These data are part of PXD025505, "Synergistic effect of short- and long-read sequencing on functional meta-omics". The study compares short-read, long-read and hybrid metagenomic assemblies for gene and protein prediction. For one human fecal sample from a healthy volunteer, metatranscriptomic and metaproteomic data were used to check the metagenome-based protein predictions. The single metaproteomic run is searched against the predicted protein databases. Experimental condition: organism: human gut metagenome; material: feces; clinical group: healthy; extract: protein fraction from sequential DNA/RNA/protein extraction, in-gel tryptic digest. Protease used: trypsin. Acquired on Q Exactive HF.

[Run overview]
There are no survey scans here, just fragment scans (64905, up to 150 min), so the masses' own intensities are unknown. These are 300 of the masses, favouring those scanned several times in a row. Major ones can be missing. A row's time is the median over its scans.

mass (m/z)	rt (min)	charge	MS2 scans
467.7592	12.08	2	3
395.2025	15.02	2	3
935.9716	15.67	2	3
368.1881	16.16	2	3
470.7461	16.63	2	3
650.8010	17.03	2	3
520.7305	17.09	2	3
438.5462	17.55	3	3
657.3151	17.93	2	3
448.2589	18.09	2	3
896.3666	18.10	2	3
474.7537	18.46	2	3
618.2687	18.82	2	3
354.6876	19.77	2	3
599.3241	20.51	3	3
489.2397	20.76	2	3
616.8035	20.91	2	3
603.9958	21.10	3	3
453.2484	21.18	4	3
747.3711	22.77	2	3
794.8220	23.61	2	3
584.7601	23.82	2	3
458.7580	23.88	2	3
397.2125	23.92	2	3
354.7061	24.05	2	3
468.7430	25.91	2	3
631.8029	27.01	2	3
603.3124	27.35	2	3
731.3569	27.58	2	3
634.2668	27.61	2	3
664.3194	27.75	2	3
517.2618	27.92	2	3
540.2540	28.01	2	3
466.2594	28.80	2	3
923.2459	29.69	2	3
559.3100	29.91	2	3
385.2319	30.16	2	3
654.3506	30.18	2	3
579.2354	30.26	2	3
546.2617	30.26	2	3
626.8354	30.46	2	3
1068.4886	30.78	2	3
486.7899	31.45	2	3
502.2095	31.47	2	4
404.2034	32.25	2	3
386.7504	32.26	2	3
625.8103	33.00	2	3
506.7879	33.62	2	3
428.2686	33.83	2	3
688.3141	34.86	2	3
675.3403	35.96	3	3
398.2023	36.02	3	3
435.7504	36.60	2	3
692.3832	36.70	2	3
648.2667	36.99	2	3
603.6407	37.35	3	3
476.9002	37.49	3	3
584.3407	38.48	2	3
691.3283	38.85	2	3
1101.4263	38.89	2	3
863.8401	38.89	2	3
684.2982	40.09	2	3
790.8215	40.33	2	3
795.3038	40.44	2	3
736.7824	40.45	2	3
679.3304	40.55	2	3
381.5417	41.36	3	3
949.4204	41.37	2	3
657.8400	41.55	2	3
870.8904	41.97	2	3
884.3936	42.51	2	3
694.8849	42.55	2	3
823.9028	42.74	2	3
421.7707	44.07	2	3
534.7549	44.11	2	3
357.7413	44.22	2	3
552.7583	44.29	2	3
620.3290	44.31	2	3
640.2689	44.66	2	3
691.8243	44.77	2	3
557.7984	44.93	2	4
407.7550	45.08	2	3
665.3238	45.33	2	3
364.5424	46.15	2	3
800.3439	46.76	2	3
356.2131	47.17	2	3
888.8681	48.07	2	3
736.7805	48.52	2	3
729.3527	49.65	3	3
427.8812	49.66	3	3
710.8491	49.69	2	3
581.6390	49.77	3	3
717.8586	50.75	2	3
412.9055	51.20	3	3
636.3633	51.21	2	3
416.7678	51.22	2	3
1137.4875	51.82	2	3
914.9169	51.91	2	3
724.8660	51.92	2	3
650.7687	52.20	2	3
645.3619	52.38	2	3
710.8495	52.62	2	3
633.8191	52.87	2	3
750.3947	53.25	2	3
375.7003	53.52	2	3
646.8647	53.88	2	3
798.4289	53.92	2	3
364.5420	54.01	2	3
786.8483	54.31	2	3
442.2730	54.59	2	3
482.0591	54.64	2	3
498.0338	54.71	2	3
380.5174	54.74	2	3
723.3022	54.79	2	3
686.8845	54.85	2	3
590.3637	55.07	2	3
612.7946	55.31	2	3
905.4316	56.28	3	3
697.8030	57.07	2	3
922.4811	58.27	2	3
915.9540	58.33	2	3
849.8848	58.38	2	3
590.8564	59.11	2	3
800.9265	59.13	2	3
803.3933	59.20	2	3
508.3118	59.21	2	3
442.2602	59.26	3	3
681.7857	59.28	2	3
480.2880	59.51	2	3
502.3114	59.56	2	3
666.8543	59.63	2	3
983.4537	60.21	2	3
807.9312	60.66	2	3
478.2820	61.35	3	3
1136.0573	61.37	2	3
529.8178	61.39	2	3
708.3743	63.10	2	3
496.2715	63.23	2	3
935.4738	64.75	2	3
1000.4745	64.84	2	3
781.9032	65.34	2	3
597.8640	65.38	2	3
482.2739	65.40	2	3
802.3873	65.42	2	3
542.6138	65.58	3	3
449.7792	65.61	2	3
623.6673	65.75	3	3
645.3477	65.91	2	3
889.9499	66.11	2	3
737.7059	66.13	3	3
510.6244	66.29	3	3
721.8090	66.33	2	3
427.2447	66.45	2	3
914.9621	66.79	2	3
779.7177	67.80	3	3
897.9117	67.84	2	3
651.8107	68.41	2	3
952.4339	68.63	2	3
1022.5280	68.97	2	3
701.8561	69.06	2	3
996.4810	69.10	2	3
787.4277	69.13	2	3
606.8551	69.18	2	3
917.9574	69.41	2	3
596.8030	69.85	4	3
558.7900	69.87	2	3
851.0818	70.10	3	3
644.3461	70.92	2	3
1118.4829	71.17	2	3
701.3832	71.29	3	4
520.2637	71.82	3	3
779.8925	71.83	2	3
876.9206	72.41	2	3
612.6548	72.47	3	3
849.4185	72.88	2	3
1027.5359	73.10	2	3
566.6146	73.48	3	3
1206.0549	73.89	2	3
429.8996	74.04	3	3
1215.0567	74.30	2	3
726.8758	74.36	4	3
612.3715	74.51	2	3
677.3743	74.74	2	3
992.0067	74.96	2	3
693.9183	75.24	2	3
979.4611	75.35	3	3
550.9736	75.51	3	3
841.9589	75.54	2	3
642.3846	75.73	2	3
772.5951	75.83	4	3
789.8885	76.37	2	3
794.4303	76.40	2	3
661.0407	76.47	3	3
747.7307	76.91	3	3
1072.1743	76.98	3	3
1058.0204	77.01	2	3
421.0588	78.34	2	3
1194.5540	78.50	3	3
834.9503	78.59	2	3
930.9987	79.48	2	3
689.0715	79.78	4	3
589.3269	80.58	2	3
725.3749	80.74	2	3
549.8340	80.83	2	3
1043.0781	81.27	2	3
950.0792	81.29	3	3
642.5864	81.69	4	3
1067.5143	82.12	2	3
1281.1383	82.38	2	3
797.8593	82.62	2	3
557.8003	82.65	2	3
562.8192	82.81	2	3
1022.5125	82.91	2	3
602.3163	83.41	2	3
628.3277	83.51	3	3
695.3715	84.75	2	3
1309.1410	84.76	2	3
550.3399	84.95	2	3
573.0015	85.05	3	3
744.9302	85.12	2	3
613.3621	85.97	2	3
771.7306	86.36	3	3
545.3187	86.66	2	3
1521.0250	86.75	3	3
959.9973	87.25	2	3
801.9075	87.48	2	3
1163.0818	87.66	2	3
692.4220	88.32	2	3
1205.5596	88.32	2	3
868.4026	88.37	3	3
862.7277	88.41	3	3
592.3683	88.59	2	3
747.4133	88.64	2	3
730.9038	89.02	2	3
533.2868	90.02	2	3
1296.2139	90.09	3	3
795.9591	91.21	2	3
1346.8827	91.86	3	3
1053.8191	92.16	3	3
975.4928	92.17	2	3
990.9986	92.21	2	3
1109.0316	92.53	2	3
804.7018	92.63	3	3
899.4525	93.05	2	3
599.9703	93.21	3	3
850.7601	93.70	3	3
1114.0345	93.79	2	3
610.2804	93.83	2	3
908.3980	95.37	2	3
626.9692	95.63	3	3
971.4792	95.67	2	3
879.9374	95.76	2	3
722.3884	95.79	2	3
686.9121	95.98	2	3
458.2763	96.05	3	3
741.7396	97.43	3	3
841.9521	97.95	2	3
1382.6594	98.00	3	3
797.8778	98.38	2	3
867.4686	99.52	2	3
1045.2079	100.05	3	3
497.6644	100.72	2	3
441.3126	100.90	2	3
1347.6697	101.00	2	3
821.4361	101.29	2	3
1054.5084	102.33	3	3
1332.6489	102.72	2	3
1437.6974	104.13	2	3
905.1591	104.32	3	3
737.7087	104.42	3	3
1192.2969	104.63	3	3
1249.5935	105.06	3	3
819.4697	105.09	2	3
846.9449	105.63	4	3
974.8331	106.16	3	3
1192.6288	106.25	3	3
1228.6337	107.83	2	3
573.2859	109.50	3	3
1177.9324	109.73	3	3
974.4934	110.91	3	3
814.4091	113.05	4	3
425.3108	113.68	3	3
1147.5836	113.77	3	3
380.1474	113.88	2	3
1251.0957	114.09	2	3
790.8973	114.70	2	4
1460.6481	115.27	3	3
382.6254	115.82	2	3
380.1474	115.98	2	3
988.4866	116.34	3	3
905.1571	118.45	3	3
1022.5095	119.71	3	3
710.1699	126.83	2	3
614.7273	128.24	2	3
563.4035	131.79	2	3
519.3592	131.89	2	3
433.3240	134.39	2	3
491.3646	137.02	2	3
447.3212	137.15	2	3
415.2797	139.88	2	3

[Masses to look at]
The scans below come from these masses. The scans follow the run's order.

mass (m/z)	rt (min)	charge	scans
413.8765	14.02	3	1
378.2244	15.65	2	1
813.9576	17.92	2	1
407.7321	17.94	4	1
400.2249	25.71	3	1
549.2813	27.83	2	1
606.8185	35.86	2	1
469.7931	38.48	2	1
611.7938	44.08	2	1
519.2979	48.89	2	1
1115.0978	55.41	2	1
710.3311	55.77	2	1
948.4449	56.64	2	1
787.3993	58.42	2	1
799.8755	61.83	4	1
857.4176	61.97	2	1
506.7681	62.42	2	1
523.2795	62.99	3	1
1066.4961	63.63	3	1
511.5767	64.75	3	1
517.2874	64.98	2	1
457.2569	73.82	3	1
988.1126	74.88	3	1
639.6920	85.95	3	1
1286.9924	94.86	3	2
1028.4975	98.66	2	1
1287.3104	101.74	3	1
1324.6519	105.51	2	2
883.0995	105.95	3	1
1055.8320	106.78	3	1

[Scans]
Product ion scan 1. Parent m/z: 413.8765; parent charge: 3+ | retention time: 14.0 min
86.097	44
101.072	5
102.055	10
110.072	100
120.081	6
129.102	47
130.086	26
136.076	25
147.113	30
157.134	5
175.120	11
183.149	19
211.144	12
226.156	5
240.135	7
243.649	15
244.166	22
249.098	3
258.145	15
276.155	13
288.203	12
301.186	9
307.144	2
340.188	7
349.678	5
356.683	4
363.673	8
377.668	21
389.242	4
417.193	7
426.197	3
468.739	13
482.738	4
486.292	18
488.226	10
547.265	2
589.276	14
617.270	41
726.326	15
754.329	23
Sequence: RMEAEHPIEK (0.99)
Assignments:
86.097	44	imm(L/I)
101.072	5	?
102.055	10	imm(E)
110.072	100	imm(H)
120.081	6	?
129.102	47	y_1-H2O
130.086	26	y_1-NH3
136.076	25	?
147.113	30	y_1
157.134	5	?
175.120	11	?
183.149	19	internal PI-CO
211.144	12	internal PI
226.156	5	?
240.135	7	?
243.649	15	y_4^2
244.166	22	?
249.098	3	?
258.145	15	y_2-H2O
276.155	13	y_2
288.203	12	?
301.186	9	?
307.144	2	?
340.188	7	internal PIE
349.678	5	?
356.683	4	?
363.673	8	?
377.668	21	b_6^2
389.242	4	y_3
417.193	7	b_3
426.197	3	b_7^2
468.739	13	?
482.738	4	b_8^2
486.292	18	y_4
488.226	10	b_4
547.265	2	b_9^2
589.276	14	a_5
617.270	41	b_5
726.326	15	?
754.329	23	b_6

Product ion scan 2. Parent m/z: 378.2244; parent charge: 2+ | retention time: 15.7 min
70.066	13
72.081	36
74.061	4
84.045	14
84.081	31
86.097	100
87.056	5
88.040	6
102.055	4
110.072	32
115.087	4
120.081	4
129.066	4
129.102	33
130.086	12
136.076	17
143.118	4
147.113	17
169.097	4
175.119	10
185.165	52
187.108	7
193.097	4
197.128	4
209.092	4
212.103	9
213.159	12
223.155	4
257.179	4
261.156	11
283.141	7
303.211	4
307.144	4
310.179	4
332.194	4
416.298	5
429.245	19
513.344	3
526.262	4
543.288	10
Sequence: LVNPANK (0.98)
Assignments:
70.066	13	imm(P)
72.081	36	imm(V)
74.061	4	?
84.045	14	?
84.081	31	imm(K-NH3)
86.097	100	imm(L/I)
87.056	5	imm(N)
88.040	6	?
102.055	4	?
110.072	32	?
115.087	4	?
120.081	4	?
129.066	4	?
129.102	33	y_1-H2O
130.086	12	y_1-NH3
136.076	17	?
143.118	4	?
147.113	17	y_1
169.097	4	internal PA
175.119	10	?
185.165	52	a_2
187.108	7	?
193.097	4	?
197.128	4	?
209.092	4	?
212.103	9	internal NP
213.159	12	b_2
223.155	4	?
257.179	4	?
261.156	11	y_2
283.141	7	internal NPA
303.211	4	?
307.144	4	?
310.179	4	b_3-NH3
332.194	4	y_3
416.298	5	?
429.245	19	y_4
513.344	3	?
526.262	4	y_5-NH3
543.288	10	y_5

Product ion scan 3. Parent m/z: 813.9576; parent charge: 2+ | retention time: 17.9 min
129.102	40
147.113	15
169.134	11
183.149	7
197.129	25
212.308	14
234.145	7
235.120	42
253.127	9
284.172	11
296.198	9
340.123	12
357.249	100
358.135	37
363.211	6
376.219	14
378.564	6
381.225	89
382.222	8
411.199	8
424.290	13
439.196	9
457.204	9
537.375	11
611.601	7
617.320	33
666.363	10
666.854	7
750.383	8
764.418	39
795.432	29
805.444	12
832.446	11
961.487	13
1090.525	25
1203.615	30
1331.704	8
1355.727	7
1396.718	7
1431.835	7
Sequence: VPVKLEESKPASQSK (0.99)
Assignments:
129.102	40	y_1-H2O
147.113	15	y_1
169.134	11	a_2
183.149	7	?
197.129	25	b_2
212.308	14	?
234.145	7	y_2
235.120	42	?
253.127	9	?
284.172	11	?
296.198	9	b_3
340.123	12	?
357.249	100	?
358.135	37	?
363.211	6	?
376.219	14	?
378.564	6	?
381.225	89	?
382.222	8	?
411.199	8	?
424.290	13	b_4
439.196	9	?
457.204	9	?
537.375	11	b_5
611.601	7	?
617.320	33	y_6
666.363	10	y_12^2
666.854	7	?
750.383	8	?
764.418	39	y_14^2
795.432	29	?
805.444	12	prec-NH3^2
832.446	11	y_8
961.487	13	y_9
1090.525	25	y_10
1203.615	30	y_11
1331.704	8	y_12
1355.727	7	?
1396.718	7	?
1431.835	7	?

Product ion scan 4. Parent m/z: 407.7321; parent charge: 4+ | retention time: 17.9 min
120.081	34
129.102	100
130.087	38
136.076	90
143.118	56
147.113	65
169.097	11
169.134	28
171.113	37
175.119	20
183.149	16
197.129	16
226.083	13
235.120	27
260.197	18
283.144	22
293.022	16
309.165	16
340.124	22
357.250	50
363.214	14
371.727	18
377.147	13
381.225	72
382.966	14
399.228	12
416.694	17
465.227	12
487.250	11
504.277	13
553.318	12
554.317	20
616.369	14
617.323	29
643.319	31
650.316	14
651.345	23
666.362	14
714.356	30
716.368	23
Sequence: VPVKLEESKPASQSK selected as M+1 (0.65)
Assignments:
120.081	34	?
129.102	100	y_1-H2O
130.087	38	y_1-NH3
136.076	90	?
143.118	56	?
147.113	65	y_1
169.097	11	?
169.134	28	a_2
171.113	37	?
175.119	20	?
183.149	16	?
197.129	16	b_2
226.083	13	?
235.120	27	?
260.197	18	?
283.144	22	?
293.022	16	?
309.165	16	y_6^2
340.124	22	?
357.250	50	?
363.214	14	?
371.727	18	?
377.147	13	?
381.225	72	?
382.966	14	?
399.228	12	?
416.694	17	?
465.227	12	?
487.250	11	?
504.277	13	?
553.318	12	?
554.317	20	b_10^2
616.369	14	?
617.323	29	y_6
643.319	31	?
650.316	14	?
651.345	23	?
666.362	14	y_12^2
714.356	30	?
716.368	23	?

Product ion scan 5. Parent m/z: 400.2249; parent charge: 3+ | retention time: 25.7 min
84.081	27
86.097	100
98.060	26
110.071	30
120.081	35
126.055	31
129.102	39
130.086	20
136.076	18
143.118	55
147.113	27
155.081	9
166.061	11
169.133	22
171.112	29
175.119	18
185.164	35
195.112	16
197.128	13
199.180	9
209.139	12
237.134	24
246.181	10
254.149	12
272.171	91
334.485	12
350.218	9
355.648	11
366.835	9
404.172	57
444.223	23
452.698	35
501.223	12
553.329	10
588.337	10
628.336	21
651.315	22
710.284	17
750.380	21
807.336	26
Sequence: VIVHVGSTC[Carbamidomethyl]VK (0.99)
Assignments:
84.081	27	imm(K-NH3)
86.097	100	imm(L/I)
98.060	26	?
110.071	30	imm(H)
120.081	35	?
126.055	31	?
129.102	39	y_1-H2O
130.086	20	y_1-NH3
136.076	18	?
143.118	55	?
147.113	27	y_1
155.081	9	?
166.061	11	?
169.133	22	?
171.112	29	?
175.119	18	?
185.164	35	a_2
195.112	16	?
197.128	13	?
199.180	9	?
209.139	12	?
237.134	24	?
246.181	10	y_2
254.149	12	?
272.171	91	?
334.485	12	?
350.218	9	internal IVH
355.648	11	?
366.835	9	?
404.172	57	?
444.223	23	y_8^2
452.698	35	?
501.223	12	?
553.329	10	?
588.337	10	?
628.336	21	?
651.315	22	y_6
710.284	17	?
750.380	21	y_7
807.336	26	?

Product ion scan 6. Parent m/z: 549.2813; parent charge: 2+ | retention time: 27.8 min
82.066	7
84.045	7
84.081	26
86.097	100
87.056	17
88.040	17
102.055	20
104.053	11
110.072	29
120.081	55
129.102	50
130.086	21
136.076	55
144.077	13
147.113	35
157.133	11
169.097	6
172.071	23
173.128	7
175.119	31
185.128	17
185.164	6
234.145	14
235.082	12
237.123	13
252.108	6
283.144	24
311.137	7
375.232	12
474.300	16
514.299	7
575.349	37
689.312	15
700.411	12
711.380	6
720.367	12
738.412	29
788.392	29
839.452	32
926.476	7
Sequence: NGSTYTVTVR (0.99)
Assignments:
82.066	7	?
84.045	7	?
84.081	26	?
86.097	100	?
87.056	17	a_1
88.040	17	?
102.055	20	?
104.053	11	?
110.072	29	?
120.081	55	?
129.102	50	?
130.086	21	?
136.076	55	imm(Y)
144.077	13	a_2
147.113	35	?
157.133	11	?
169.097	6	?
172.071	23	b_2
173.128	7	?
175.119	31	y_1
185.128	17	?
185.164	6	?
234.145	14	?
235.082	12	?
237.123	13	?
252.108	6	?
283.144	24	?
311.137	7	?
375.232	12	y_3
474.300	16	y_4
514.299	7	?
575.349	37	y_5
689.312	15	?
700.411	12	?
711.380	6	?
720.367	12	?
738.412	29	y_6
788.392	29	?
839.452	32	y_7
926.476	7	y_8

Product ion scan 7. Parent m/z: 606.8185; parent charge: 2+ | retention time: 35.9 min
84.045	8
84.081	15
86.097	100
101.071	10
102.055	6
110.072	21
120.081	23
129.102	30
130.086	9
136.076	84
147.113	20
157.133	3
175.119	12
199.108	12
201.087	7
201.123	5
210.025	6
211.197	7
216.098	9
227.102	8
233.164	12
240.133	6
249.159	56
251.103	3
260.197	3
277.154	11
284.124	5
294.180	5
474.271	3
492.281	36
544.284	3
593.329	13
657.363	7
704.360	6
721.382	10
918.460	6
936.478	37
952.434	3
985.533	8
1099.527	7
Sequence: IYSQQTPTFK (0.99)
Assignments:
84.045	8	imm(Q-NH3)
84.081	15	imm(K-NH3)
86.097	100	imm(L/I)
101.071	10	imm(Q)
102.055	6	?
110.072	21	?
120.081	23	imm(F)
129.102	30	y_1-H2O
130.086	9	y_1-NH3
136.076	84	imm(Y)
147.113	20	y_1
157.133	3	?
175.119	12	?
199.108	12	internal TP
201.087	7	?
201.123	5	?
210.025	6	?
211.197	7	?
216.098	9	internal SQ
227.102	8	?
233.164	12	?
240.133	6	?
249.159	56	a_2
251.103	3	internal YS
260.197	3	?
277.154	11	b_2
284.124	5	?
294.180	5	y_2
474.271	3	y_4-H2O
492.281	36	y_4
544.284	3	?
593.329	13	y_5
657.363	7	?
704.360	6	y_6-NH3
721.382	10	y_6
918.460	6	y_8-H2O
936.478	37	y_8
952.434	3	?
985.533	8	?
1099.527	7	?

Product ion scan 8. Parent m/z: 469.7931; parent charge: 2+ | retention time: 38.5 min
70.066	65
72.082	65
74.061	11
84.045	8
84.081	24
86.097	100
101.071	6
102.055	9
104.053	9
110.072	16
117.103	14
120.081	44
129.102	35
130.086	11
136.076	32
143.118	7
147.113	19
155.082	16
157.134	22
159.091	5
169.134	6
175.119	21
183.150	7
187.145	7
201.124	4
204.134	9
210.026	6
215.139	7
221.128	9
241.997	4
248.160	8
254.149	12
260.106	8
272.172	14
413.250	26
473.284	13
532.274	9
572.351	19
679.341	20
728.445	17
Sequence: LPGVVAVQR (0.85)
Assignments:
70.066	65	imm(P)
72.082	65	imm(V)
74.061	11	?
84.045	8	imm(Q-NH3)
84.081	24	?
86.097	100	imm(L/I)
101.071	6	imm(Q)
102.055	9	?
104.053	9	?
110.072	16	?
117.103	14	?
120.081	44	?
129.102	35	?
130.086	11	?
136.076	32	?
143.118	7	?
147.113	19	?
155.082	16	internal PG
157.134	22	?
159.091	5	?
169.134	6	?
175.119	21	y_1
183.150	7	a_2
187.145	7	?
201.124	4	?
204.134	9	?
210.026	6	?
215.139	7	?
221.128	9	?
241.997	4	?
248.160	8	?
254.149	12	internal PGV
260.106	8	?
272.172	14	?
413.250	26	y_8^2
473.284	13	y_4
532.274	9	?
572.351	19	y_5
679.341	20	?
728.445	17	y_7

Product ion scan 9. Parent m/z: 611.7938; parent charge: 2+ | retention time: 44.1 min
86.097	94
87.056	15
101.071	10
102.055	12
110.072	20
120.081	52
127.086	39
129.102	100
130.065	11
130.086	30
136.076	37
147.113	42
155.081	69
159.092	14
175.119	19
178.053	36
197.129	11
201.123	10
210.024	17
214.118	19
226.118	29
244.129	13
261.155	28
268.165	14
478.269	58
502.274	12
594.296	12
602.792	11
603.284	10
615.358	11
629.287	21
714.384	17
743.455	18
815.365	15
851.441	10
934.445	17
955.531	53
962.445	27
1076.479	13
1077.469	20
Sequence: EEVRDWFNK (0.99)
Assignments:
86.097	94	?
87.056	15	imm(N)
101.071	10	?
102.055	12	a_1
110.072	20	?
120.081	52	imm(F)
127.086	39	?
129.102	100	y_1-H2O
130.065	11	?
130.086	30	y_1-NH3
136.076	37	?
147.113	42	y_1
155.081	69	?
159.092	14	imm(W)
175.119	19	?
178.053	36	?
197.129	11	?
201.123	10	?
210.024	17	?
214.118	19	?
226.118	29	?
244.129	13	y_2-NH3
261.155	28	y_2
268.165	14	?
478.269	58	?
502.274	12	?
594.296	12	?
602.792	11	prec-H2O^2
603.284	10	prec-NH3^2
615.358	11	?
629.287	21	b_5
714.384	17	?
743.455	18	?
815.365	15	b_6
851.441	10	?
934.445	17	?
955.531	53	?
962.445	27	?
1076.479	13	b_8
1077.469	20	?

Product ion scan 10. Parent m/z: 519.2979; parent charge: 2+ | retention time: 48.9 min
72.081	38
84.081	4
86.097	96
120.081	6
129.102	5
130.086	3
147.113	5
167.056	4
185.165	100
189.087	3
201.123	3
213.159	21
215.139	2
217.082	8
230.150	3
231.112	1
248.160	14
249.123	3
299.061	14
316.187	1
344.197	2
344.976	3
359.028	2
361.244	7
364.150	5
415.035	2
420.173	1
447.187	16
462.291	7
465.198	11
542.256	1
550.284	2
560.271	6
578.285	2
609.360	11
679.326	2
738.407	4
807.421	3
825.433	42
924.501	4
Sequence: LVSEFTITK (0.99)
Assignments:
72.081	38	imm(V)
84.081	4	imm(K-NH3)
86.097	96	imm(L/I)
120.081	6	imm(F)
129.102	5	y_1-H2O
130.086	3	y_1-NH3
147.113	5	y_1
167.056	4	?
185.165	100	a_2
189.087	3	internal SE-CO
201.123	3	?
213.159	21	b_2
215.139	2	internal TI
217.082	8	internal SE
230.150	3	y_2-H2O
231.112	1	internal FT-H2O
248.160	14	y_2
249.123	3	internal FT
299.061	14	?
316.187	1	internal TIT
344.197	2	?
344.976	3	?
359.028	2	?
361.244	7	y_3
364.150	5	internal SEF
415.035	2	?
420.173	1	?
447.187	16	?
462.291	7	y_4
465.198	11	internal SEFT
542.256	1	?
550.284	2	?
560.271	6	?
578.285	2	?
609.360	11	y_5
679.326	2	?
738.407	4	y_6
807.421	3	y_7-H2O
825.433	42	y_7
924.501	4	y_8

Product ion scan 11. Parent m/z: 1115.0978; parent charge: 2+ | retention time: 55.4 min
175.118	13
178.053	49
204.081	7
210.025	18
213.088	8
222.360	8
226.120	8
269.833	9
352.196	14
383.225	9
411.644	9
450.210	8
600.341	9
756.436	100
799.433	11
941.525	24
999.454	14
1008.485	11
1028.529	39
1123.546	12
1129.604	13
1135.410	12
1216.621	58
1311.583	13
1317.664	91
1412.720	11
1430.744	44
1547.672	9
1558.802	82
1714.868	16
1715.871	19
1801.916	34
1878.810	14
Sequence: LAGSVSGVQITSTSGQPGAVASVR (0.90)
Assignments:
175.118	13	y_1
178.053	49	?
204.081	7	?
210.025	18	?
213.088	8	?
222.360	8	?
226.120	8	?
269.833	9	?
352.196	14	?
383.225	9	?
411.644	9	?
450.210	8	?
600.341	9	?
756.436	100	y_8
799.433	11	b_9
941.525	24	y_10
999.454	14	?
1008.485	11	?
1028.529	39	y_11
1123.546	12	?
1129.604	13	y_12
1135.410	12	?
1216.621	58	y_13
1311.583	13	?
1317.664	91	y_14
1412.720	11	y_15-H2O
1430.744	44	y_15
1547.672	9	?
1558.802	82	y_16
1714.868	16	y_18
1715.871	19	y_18+i
1801.916	34	y_19
1878.810	14	?

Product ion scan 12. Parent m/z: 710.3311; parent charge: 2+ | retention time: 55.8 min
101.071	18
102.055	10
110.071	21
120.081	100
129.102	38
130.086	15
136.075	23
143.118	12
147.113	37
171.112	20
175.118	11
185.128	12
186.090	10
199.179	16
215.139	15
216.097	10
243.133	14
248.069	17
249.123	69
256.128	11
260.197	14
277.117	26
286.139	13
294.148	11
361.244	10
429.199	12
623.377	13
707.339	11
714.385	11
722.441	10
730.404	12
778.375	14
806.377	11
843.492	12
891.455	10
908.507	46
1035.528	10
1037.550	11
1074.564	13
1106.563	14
Sequence: not identified

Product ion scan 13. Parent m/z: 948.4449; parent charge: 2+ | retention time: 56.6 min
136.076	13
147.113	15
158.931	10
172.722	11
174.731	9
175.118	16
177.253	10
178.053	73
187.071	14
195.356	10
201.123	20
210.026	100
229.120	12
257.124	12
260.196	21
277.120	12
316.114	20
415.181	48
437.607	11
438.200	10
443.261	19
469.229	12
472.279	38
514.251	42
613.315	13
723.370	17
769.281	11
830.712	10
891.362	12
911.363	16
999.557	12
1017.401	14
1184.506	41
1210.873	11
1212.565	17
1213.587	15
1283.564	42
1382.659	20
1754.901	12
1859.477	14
Sequence: VGEEVVVC[Carbamidomethyl]DWHNPDLK (0.90)
Assignments:
136.076	13	?
147.113	15	y_1
158.931	10	?
172.722	11	?
174.731	9	?
175.118	16	?
177.253	10	?
178.053	73	?
187.071	14	?
195.356	10	?
201.123	20	?
210.026	100	?
229.120	12	?
257.124	12	?
260.196	21	y_2
277.120	12	?
316.114	20	internal GEE
415.181	48	b_4
437.607	11	?
438.200	10	?
443.261	19	?
469.229	12	?
472.279	38	y_4
514.251	42	b_5
613.315	13	b_6
723.370	17	y_6
769.281	11	?
830.712	10	?
891.362	12	?
911.363	16	?
999.557	12	?
1017.401	14	?
1184.506	41	y_9
1210.873	11	?
1212.565	17	?
1213.587	15	?
1283.564	42	y_10
1382.659	20	y_11
1754.901	12	?
1859.477	14	?

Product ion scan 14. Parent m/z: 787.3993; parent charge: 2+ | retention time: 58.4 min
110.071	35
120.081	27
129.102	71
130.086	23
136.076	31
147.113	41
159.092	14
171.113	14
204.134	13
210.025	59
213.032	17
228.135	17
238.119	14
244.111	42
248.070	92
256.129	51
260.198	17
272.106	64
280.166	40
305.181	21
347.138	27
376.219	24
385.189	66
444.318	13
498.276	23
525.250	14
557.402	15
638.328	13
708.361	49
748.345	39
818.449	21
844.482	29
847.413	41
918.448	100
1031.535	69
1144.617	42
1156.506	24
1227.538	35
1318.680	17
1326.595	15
Sequence: GTPC[Propionamide]LIAVEQDATGK (0.90)
Assignments:
110.071	35	?
120.081	27	?
129.102	71	y_1-H2O
130.086	23	y_1-NH3
136.076	31	?
147.113	41	y_1
159.092	14	?
171.113	14	internal AV
204.134	13	y_2
210.025	59	?
213.032	17	?
228.135	17	a_3
238.119	14	b_3-H2O
244.111	42	internal PC[Propionamide]-CO
248.070	92	?
256.129	51	b_3
260.198	17	?
272.106	64	internal PC[Propionamide]
280.166	40	?
305.181	21	y_3
347.138	27	?
376.219	24	y_4
385.189	66	internal PC[Propionamide]L
444.318	13	?
498.276	23	internal PC[Propionamide]LI
525.250	14	b_5-H2O
557.402	15	?
638.328	13	b_6-H2O
708.361	49	y_13^2
748.345	39	y_7
818.449	21	?
844.482	29	?
847.413	41	y_8
918.448	100	y_9
1031.535	69	y_10
1144.617	42	y_11
1156.506	24	?
1227.538	35	?
1318.680	17	?
1326.595	15	?

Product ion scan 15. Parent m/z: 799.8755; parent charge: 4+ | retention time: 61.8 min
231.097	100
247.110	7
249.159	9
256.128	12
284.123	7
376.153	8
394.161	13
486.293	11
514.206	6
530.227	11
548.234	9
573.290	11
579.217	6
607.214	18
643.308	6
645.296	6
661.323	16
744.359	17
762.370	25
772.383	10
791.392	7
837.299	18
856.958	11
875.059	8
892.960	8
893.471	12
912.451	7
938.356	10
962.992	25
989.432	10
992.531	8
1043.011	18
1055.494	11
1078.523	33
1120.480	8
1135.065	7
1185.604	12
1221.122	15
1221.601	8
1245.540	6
Sequence: no reliable match
Some peaks fit a peptide that may have been co-isolated: M[Oxidation]VETALTPDAC[Carbamidomethyl]YPD, charge 2, m/z 799.84; its peaks: 231.097 -> y_2 | 247.110 -> b_2 | 376.153 -> b_3 | 394.161 -> y_3 | 548.234 -> b_5 | 661.323 -> b_6 | 762.370 -> b_7 | 938.356 -> y_8

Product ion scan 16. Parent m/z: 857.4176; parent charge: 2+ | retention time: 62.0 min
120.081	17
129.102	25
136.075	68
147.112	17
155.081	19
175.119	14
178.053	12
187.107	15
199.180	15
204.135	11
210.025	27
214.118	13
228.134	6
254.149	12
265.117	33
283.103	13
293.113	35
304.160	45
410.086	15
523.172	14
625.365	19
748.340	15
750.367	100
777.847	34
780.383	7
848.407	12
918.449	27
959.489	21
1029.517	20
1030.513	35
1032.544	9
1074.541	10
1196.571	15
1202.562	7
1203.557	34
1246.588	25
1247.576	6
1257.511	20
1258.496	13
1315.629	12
Sequence: DVPGVGDDALKDLDER (0.90)
Assignments:
120.081	17	?
129.102	25	?
136.075	68	?
147.112	17	?
155.081	19	?
175.119	14	y_1
178.053	12	?
187.107	15	a_2
199.180	15	?
204.135	11	?
210.025	27	?
214.118	13	internal GVG
228.134	6	?
254.149	12	internal VPG
265.117	33	?
283.103	13	?
293.113	35	?
304.160	45	y_2
410.086	15	?
523.172	14	?
625.365	19	?
748.340	15	?
750.367	100	y_14^2
777.847	34	?
780.383	7	?
848.407	12	prec-H2O^2
918.449	27	?
959.489	21	?
1029.517	20	?
1030.513	35	?
1032.544	9	?
1074.541	10	y_9
1196.571	15	?
1202.562	7	?
1203.557	34	?
1246.588	25	y_11
1247.576	6	?
1257.511	20	?
1258.496	13	?
1315.629	12	?

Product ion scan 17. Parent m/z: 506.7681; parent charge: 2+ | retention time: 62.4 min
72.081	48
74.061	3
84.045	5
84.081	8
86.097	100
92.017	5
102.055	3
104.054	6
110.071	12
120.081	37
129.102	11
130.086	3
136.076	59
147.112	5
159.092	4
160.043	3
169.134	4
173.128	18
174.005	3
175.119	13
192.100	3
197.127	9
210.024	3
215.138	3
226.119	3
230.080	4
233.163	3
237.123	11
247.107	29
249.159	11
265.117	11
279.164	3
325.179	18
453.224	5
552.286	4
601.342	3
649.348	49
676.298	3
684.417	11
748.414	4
Sequence: YTVPVMFR (0.95)
Assignments:
72.081	48	imm(V)
74.061	3	imm(T)
84.045	5	?
84.081	8	?
86.097	100	?
92.017	5	?
102.055	3	?
104.054	6	imm(M)
110.071	12	?
120.081	37	imm(F)
129.102	11	?
130.086	3	?
136.076	59	imm(Y)
147.112	5	?
159.092	4	?
160.043	3	?
169.134	4	internal VP-CO
173.128	18	?
174.005	3	?
175.119	13	y_1
192.100	3	?
197.127	9	internal VP
210.024	3	?
215.138	3	?
226.119	3	?
230.080	4	?
233.163	3	?
237.123	11	a_2
247.107	29	b_2-H2O
249.159	11	?
265.117	11	b_2
279.164	3	?
325.179	18	y_5^2
453.224	5	y_3
552.286	4	?
601.342	3	?
649.348	49	y_5
676.298	3	?
684.417	11	?
748.414	4	y_6

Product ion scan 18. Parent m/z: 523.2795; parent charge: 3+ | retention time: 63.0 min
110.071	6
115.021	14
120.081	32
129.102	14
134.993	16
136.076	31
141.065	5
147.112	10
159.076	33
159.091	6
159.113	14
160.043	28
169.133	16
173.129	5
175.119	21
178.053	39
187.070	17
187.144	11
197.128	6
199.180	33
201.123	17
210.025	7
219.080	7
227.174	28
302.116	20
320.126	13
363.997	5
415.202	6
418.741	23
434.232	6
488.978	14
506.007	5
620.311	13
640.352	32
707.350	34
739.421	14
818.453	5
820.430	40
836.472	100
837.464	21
Sequence: DALSMTIPVGTGIHR (0.90)
Assignments:
110.071	6	imm(H)
115.021	14	?
120.081	32	?
129.102	14	?
134.993	16	?
136.076	31	?
141.065	5	?
147.112	10	?
159.076	33	a_2
159.091	6	?
159.113	14	?
160.043	28	?
169.133	16	?
173.129	5	?
175.119	21	y_1
178.053	39	?
187.070	17	b_2
187.144	11	?
197.128	6	?
199.180	33	?
201.123	17	?
210.025	7	?
219.080	7	?
227.174	28	?
302.116	20	internal SMT-H2O
320.126	13	internal SMT
363.997	5	?
415.202	6	?
418.741	23	y_8^2
434.232	6	?
488.978	14	?
506.007	5	?
620.311	13	?
640.352	32	y_6
707.350	34	?
739.421	14	y_7
818.453	5	?
820.430	40	?
836.472	100	y_8
837.464	21	?

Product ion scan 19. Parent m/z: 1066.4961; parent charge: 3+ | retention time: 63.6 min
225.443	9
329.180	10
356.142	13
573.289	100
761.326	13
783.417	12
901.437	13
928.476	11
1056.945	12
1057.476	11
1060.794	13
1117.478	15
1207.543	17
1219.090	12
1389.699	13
Sequence: MIYSHEVEQMC[Carbamidomethyl]TVAQGVNHGAAPIPEEAK selected as M+1 (0.35); or MIYSHEVEQMC[Carbamidomethyl]TVAQ[Deamidated]GVNHGAAPIPEEAK (0.10); or MIYSHEVEQMC[Carbamidomethyl]TVAQGVN[Deamidated]HGAAPIPEEAK (0.10)
A deamidated peptide is hard to tell from a heavier isotope of the unmodified one.
Assignments under the best match:
225.443	9	?
329.180	10	y_3-H2O
356.142	13	internal PEE
573.289	100	y_5
761.326	13	b_6
783.417	12	y_7
901.437	13	?
928.476	11	?
1056.945	12	?
1057.476	11	?
1060.794	13	?
1117.478	15	b_9
1207.543	17	b_22^2
1219.090	12	?
1389.699	13	y_14

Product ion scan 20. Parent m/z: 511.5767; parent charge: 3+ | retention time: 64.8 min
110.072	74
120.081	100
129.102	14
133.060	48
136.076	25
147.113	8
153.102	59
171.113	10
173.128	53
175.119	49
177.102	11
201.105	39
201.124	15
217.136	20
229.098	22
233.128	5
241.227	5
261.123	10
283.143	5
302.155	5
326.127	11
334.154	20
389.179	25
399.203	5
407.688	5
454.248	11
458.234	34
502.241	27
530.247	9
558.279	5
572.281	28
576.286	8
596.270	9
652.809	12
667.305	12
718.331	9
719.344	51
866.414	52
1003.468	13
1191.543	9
Sequence: PMIGMHFFNPADR (0.99)
Assignments:
110.072	74	imm(H)
120.081	100	imm(F)
129.102	14	?
133.060	48	?
136.076	25	?
147.113	8	?
153.102	59	?
171.113	10	internal IG
173.128	53	?
175.119	49	y_1
177.102	11	?
201.105	39	a_2
201.124	15	?
217.136	20	?
229.098	22	b_2
233.128	5	?
241.227	5	?
261.123	10	?
283.143	5	?
302.155	5	internal MIG
326.127	11	internal GMH
334.154	20	b_6^2
389.179	25	?
399.203	5	b_4
407.688	5	b_7^2
454.248	11	?
458.234	34	y_4
502.241	27	y_8^2
530.247	9	b_5
558.279	5	?
572.281	28	y_5
576.286	8	?
596.270	9	y_10^2
652.809	12	y_11^2
667.305	12	b_6
718.331	9	y_12^2
719.344	51	y_6
866.414	52	y_7
1003.468	13	y_8
1191.543	9	y_10

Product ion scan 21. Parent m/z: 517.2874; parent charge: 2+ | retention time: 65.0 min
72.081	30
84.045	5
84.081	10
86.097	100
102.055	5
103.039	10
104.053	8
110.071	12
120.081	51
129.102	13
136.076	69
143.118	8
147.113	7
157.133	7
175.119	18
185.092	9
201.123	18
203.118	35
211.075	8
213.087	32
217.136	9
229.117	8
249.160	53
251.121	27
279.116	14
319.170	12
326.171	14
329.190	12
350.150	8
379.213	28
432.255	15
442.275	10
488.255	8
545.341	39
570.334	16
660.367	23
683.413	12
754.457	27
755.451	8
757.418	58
Sequence: FMALQLPGR selected as M+1 (0.99)
Assignments:
72.081	30	?
84.045	5	imm(Q-NH3)
84.081	10	?
86.097	100	imm(L/I)
102.055	5	?
103.039	10	?
104.053	8	imm(M)
110.071	12	?
120.081	51	imm(F)
129.102	13	?
136.076	69	?
143.118	8	?
147.113	7	?
157.133	7	?
175.119	18	y_1
185.092	9	?
201.123	18	?
203.118	35	?
211.075	8	?
213.087	32	?
217.136	9	?
229.117	8	?
249.160	53	?
251.121	27	a_2
279.116	14	b_2
319.170	12	?
326.171	14	?
329.190	12	y_3
350.150	8	b_3
379.213	28	?
432.255	15	?
442.275	10	y_4
488.255	8	?
545.341	39	?
570.334	16	y_5
660.367	23	?
683.413	12	y_6
754.457	27	y_7
755.451	8	?
757.418	58	?

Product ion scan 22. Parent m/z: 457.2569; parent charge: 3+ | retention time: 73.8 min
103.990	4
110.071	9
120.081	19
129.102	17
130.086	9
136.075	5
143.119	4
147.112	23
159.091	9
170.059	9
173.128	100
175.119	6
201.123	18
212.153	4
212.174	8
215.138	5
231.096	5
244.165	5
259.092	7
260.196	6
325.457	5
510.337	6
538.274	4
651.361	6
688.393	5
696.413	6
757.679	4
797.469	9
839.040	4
Sequence: no peptide assigned

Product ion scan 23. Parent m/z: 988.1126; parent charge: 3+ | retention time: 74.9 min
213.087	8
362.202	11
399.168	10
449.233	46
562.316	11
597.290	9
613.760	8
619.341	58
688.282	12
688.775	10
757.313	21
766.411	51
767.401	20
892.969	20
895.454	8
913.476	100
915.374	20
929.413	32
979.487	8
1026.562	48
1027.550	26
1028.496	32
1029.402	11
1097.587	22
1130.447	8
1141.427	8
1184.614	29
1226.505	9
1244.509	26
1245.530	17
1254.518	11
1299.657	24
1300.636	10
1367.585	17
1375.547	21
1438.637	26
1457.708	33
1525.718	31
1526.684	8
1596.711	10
Sequence: GIASMHC[Carbamidomethyl]SANTNMEGTDSAIFFGLSGTGK selected as M+1 (0.99)
Assignments:
213.087	8	?
362.202	11	y_4
399.168	10	?
449.233	46	y_5
562.316	11	y_6
597.290	9	b_6
613.760	8	b_12-H2O^2
619.341	58	y_7
688.282	12	b_13^2
688.775	10	?
757.313	21	b_7
766.411	51	y_8
767.401	20	?
892.969	20	?
895.454	8	y_9-H2O
913.476	100	y_9
915.374	20	b_9
929.413	32	?
979.487	8	?
1026.562	48	y_10
1027.550	26	?
1028.496	32	?
1029.402	11	?
1097.587	22	y_11
1130.447	8	?
1141.427	8	?
1184.614	29	y_12
1226.505	9	b_12-H2O
1244.509	26	b_12
1245.530	17	?
1254.518	11	?
1299.657	24	y_13
1300.636	10	?
1367.585	17	?
1375.547	21	b_13
1438.637	26	?
1457.708	33	y_15
1525.718	31	?
1526.684	8	?
1596.711	10	?

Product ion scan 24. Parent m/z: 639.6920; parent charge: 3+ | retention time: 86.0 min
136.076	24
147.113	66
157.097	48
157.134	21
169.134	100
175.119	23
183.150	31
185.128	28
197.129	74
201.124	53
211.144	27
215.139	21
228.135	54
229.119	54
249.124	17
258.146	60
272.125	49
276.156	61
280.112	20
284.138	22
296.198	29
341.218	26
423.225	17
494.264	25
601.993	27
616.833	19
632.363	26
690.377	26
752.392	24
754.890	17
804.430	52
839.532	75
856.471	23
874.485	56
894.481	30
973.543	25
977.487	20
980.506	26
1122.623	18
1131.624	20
Sequence: IPVVEFTSAVELLKDEK (0.99)
Assignments:
136.076	24	?
147.113	66	y_1
157.097	48	?
157.134	21	?
169.134	100	?
175.119	23	?
183.150	31	a_2
185.128	28	?
197.129	74	?
201.124	53	?
211.144	27	b_2
215.139	21	?
228.135	54	?
229.119	54	?
249.124	17	?
258.146	60	y_2-H2O
272.125	49	?
276.156	61	y_2
280.112	20	?
284.138	22	?
296.198	29	internal PVV
341.218	26	?
423.225	17	?
494.264	25	?
601.993	27	y_16^3
616.833	19	y_11^2
632.363	26	y_5
690.377	26	y_12^2
752.392	24	?
754.890	17	y_13^2
804.430	52	y_14^2
839.532	75	?
856.471	23	y_7-H2O
874.485	56	y_7
894.481	30	?
973.543	25	y_8
977.487	20	?
980.506	26	?
1122.623	18	?
1131.624	20	y_10

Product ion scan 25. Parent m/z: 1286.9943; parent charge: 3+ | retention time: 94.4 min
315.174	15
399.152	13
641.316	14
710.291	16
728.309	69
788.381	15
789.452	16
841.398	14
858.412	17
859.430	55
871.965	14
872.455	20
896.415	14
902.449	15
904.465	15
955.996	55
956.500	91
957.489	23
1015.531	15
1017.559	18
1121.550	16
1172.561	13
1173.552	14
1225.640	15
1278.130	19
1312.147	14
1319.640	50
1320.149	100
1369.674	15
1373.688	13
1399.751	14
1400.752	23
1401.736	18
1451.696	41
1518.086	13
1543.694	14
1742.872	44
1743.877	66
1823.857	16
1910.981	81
Sequence: NGSITSVQAVYVPADDLTDPAPATTFAHLDATTVLER selected as M+2 (0.55)
Assignments:
315.174	15	?
399.152	13	?
641.316	14	b_7-H2O
710.291	16	?
728.309	69	?
788.381	15	?
789.452	16	y_7
841.398	14	b_9-NH3
858.412	17	b_9
859.430	55	?
871.965	14	y_16^2
872.455	20	?
896.415	14	?
902.449	15	?
904.465	15	y_8
955.996	55	y_18^2
956.500	91	y_18^2+i
957.489	23	b_10
1015.531	15	?
1017.559	18	y_9
1121.550	16	?
1172.561	13	?
1173.552	14	?
1225.640	15	y_11
1278.130	19	?
1312.147	14	?
1319.640	50	y_25^2
1320.149	100	y_25^2+i
1369.674	15	?
1373.688	13	?
1399.751	14	?
1400.752	23	?
1401.736	18	?
1451.696	41	?
1518.086	13	?
1543.694	14	?
1742.872	44	y_16
1743.877	66	y_16+i
1823.857	16	?
1910.981	81	y_18

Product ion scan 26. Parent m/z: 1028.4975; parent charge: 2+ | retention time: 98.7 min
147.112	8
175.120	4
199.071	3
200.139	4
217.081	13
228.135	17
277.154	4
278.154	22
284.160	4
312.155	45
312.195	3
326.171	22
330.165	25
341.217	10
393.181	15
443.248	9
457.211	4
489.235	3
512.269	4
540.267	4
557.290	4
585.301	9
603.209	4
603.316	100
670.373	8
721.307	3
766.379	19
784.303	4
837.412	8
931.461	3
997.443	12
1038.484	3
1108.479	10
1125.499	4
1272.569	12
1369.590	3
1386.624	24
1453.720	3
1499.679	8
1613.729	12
Sequence: DTILNINFQC[Carbamidomethyl]AYPLDMK (0.99)
Assignments:
147.112	8	y_1
175.120	4	?
199.071	3	b_2-H2O
200.139	4	internal LN-CO
217.081	13	b_2
228.135	17	internal LN
277.154	4	?
278.154	22	y_2
284.160	4	?
312.155	45	b_3-H2O
312.195	3	?
326.171	22	internal PLD
330.165	25	b_3
341.217	10	internal ILN
393.181	15	y_3
443.248	9	b_4
457.211	4	internal PLDM
489.235	3	y_4-NH3
512.269	4	?
540.267	4	b_5-NH3
557.290	4	b_5
585.301	9	y_5-H2O
603.209	4	?
603.316	100	y_5
670.373	8	b_6
721.307	3	?
766.379	19	y_6
784.303	4	?
837.412	8	y_7
931.461	3	?
997.443	12	y_8
1038.484	3	?
1108.479	10	y_9-NH3
1125.499	4	y_9
1272.569	12	y_10
1369.590	3	y_11-NH3
1386.624	24	y_11
1453.720	3	?
1499.679	8	y_12
1613.729	12	y_13

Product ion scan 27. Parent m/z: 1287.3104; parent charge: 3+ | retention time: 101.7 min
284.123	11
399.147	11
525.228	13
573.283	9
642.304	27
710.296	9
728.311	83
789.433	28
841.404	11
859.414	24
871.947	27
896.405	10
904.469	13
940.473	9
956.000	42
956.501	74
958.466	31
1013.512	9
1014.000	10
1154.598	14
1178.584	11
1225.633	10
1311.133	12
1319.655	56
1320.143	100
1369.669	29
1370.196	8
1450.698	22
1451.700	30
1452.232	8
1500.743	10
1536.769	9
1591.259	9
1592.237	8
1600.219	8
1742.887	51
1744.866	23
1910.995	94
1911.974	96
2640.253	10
Sequence: N[Deamidated]GSITSVQAVYVPADDLTDPAPATTFAHLDATTVLER selected as M+2 (0.85)
Assignments:
284.123	11	internal PAD
399.147	11	internal PADD
525.228	13	?
573.283	9	?
642.304	27	b_7-H2O
710.296	9	?
728.311	83	?
789.433	28	y_7
841.404	11	b_9-H2O
859.414	24	b_9
871.947	27	y_16^2
896.405	10	?
904.469	13	y_8
940.473	9	b_10-H2O
956.000	42	y_18^2
956.501	74	y_18^2+i
958.466	31	b_10
1013.512	9	y_19^2
1014.000	10	?
1154.598	14	y_10
1178.584	11	?
1225.633	10	y_11
1311.133	12	y_25-NH3^2
1319.655	56	y_25^2
1320.143	100	?
1369.669	29	?
1370.196	8	?
1450.698	22	y_27^2
1451.700	30	?
1452.232	8	?
1500.743	10	?
1536.769	9	?
1591.259	9	y_30-NH3^2
1592.237	8	?
1600.219	8	?
1742.887	51	y_16
1744.866	23	?
1910.995	94	y_18
1911.974	96	?
2640.253	10	?

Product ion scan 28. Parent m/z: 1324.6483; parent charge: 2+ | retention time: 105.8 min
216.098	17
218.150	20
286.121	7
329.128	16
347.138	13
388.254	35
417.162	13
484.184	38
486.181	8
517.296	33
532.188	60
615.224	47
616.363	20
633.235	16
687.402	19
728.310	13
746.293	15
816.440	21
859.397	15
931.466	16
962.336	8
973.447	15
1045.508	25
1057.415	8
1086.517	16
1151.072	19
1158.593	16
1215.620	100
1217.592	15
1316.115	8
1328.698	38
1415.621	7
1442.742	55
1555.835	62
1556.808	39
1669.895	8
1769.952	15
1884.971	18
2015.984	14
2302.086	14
Sequence: QSMPGMMDTILNLGLNDEAVEGLAK selected as M+1 (0.99)
Assignments:
216.098	17	b_2
218.150	20	y_2
286.121	7	internal MPG
329.128	16	b_3-H2O
347.138	13	b_3
388.254	35	y_4
417.162	13	internal MPGM
484.184	38	b_5-NH3
486.181	8	?
517.296	33	y_5
532.188	60	internal PGMMD
615.224	47	b_6-NH3
616.363	20	y_6
633.235	16	internal PGMMDT
687.402	19	y_7
728.310	13	?
746.293	15	?
816.440	21	y_8
859.397	15	?
931.466	16	y_9
962.336	8	b_9-NH3
973.447	15	?
1045.508	25	y_10
1057.415	8	?
1086.517	16	?
1151.072	19	y_22^2
1158.593	16	y_11
1215.620	100	y_12
1217.592	15	?
1316.115	8	?
1328.698	38	y_13
1415.621	7	b_13-NH3
1442.742	55	y_14
1555.835	62	y_15
1556.808	39	?
1669.895	8	?
1769.952	15	y_17
1884.971	18	y_18
2015.984	14	?
2302.086	14	?

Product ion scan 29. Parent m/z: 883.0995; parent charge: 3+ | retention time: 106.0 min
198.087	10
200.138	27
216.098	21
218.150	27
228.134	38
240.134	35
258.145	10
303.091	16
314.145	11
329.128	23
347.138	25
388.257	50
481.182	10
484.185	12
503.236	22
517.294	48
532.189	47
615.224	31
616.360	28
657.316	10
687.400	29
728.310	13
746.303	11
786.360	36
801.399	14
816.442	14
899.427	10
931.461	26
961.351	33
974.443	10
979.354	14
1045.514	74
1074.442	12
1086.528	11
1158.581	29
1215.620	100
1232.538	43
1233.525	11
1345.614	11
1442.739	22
Sequence: QSMPGMMDTILNLGLNDEAVEGLAK (0.99)
Assignments:
198.087	10	b_2-H2O
200.138	27	y_2-H2O
216.098	21	b_2
218.150	27	y_2
228.134	38	internal LN
240.134	35	?
258.145	10	?
303.091	16	?
314.145	11	?
329.128	23	b_3-H2O
347.138	25	b_3
388.257	50	y_4
481.182	10	?
484.185	12	b_5-NH3
503.236	22	?
517.294	48	y_5
532.189	47	internal PGMMD
615.224	31	b_6-NH3
616.360	28	y_6
657.316	10	?
687.400	29	y_7
728.310	13	?
746.303	11	?
786.360	36	?
801.399	14	?
816.442	14	y_8
899.427	10	?
931.461	26	y_9
961.351	33	b_9-H2O
974.443	10	?
979.354	14	b_9
1045.514	74	y_10
1074.442	12	b_10-H2O
1086.528	11	?
1158.581	29	y_11
1215.620	100	y_12
1232.538	43	?
1233.525	11	?
1345.614	11	?
1442.739	22	y_14

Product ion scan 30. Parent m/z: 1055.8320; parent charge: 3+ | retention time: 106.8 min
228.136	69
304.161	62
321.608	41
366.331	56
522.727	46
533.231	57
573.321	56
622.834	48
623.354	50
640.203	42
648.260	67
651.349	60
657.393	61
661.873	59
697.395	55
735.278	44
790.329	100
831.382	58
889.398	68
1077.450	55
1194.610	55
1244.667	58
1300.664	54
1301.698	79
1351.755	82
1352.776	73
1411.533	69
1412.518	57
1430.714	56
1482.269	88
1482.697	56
Sequence: ITNIDLAAANDAIC[Carbamidomethyl]IALC[Carbamidomethyl]SSGMVAADNDER selected as M+1 (0.55)
Assignments:
228.136	69	?
304.161	62	y_2
321.608	41	?
366.331	56	?
522.727	46	?
533.231	57	y_4
573.321	56	?
622.834	48	?
623.354	50	?
640.203	42	?
648.260	67	y_5
651.349	60	?
657.393	61	?
661.873	59	?
697.395	55	?
735.278	44	?
790.329	100	y_7
831.382	58	?
889.398	68	y_8
1077.450	55	y_10
1194.610	55	?
1244.667	58	?
1300.664	54	?
1301.698	79	?
1351.755	82	?
1352.776	73	?
1411.533	69	?
1412.518	57	?
1430.714	56	?
1482.269	88	?
1482.697	56	?

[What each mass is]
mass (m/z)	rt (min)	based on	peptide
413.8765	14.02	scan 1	RMEAEHPIEK
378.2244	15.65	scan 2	LVNPANK
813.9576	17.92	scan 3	VPVKLEESKPASQSK
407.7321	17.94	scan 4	VPVKLEESKPASQSK selected as M+1 (uncertain)
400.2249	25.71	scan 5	VIVHVGSTC[Carbamidomethyl]VK
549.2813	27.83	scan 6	NGSTYTVTVR
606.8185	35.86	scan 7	IYSQQTPTFK
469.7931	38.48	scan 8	LPGVVAVQR
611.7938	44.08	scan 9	EEVRDWFNK
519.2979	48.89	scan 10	LVSEFTITK
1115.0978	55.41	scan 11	LAGSVSGVQITSTSGQPGAVASVR
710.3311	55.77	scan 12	no label
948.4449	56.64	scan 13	VGEEVVVC[Carbamidomethyl]DWHNPDLK
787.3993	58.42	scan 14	GTPC[Propionamide]LIAVEQDATGK
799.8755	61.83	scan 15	no label
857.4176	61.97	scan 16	DVPGVGDDALKDLDER
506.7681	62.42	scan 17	YTVPVMFR
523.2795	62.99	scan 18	DALSMTIPVGTGIHR
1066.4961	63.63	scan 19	MIYSHEVEQMC[Carbamidomethyl]TVAQGVNHGAAPIPEEAK selected as M+1 (only a guess)
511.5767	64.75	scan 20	PMIGMHFFNPADR
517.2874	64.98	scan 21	FMALQLPGR selected as M+1
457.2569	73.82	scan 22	no label
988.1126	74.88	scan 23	GIASMHC[Carbamidomethyl]SANTNMEGTDSAIFFGLSGTGK selected as M+1
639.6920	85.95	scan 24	IPVVEFTSAVELLKDEK
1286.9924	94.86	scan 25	NGSITSVQAVYVPADDLTDPAPATTFAHLDATTVLER selected as M+2 (uncertain)
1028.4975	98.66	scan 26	DTILNINFQC[Carbamidomethyl]AYPLDMK
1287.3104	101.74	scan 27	N[Deamidated]GSITSVQAVYVPADDLTDPAPATTFAHLDATTVLER selected as M+2
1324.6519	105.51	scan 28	QSMPGMMDTILNLGLNDEAVEGLAK selected as M+1
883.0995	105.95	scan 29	QSMPGMMDTILNLGLNDEAVEGLAK
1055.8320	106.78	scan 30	ITNIDLAAANDAIC[Carbamidomethyl]IALC[Carbamidomethyl]SSGMVAADNDER selected as M+1 (uncertain)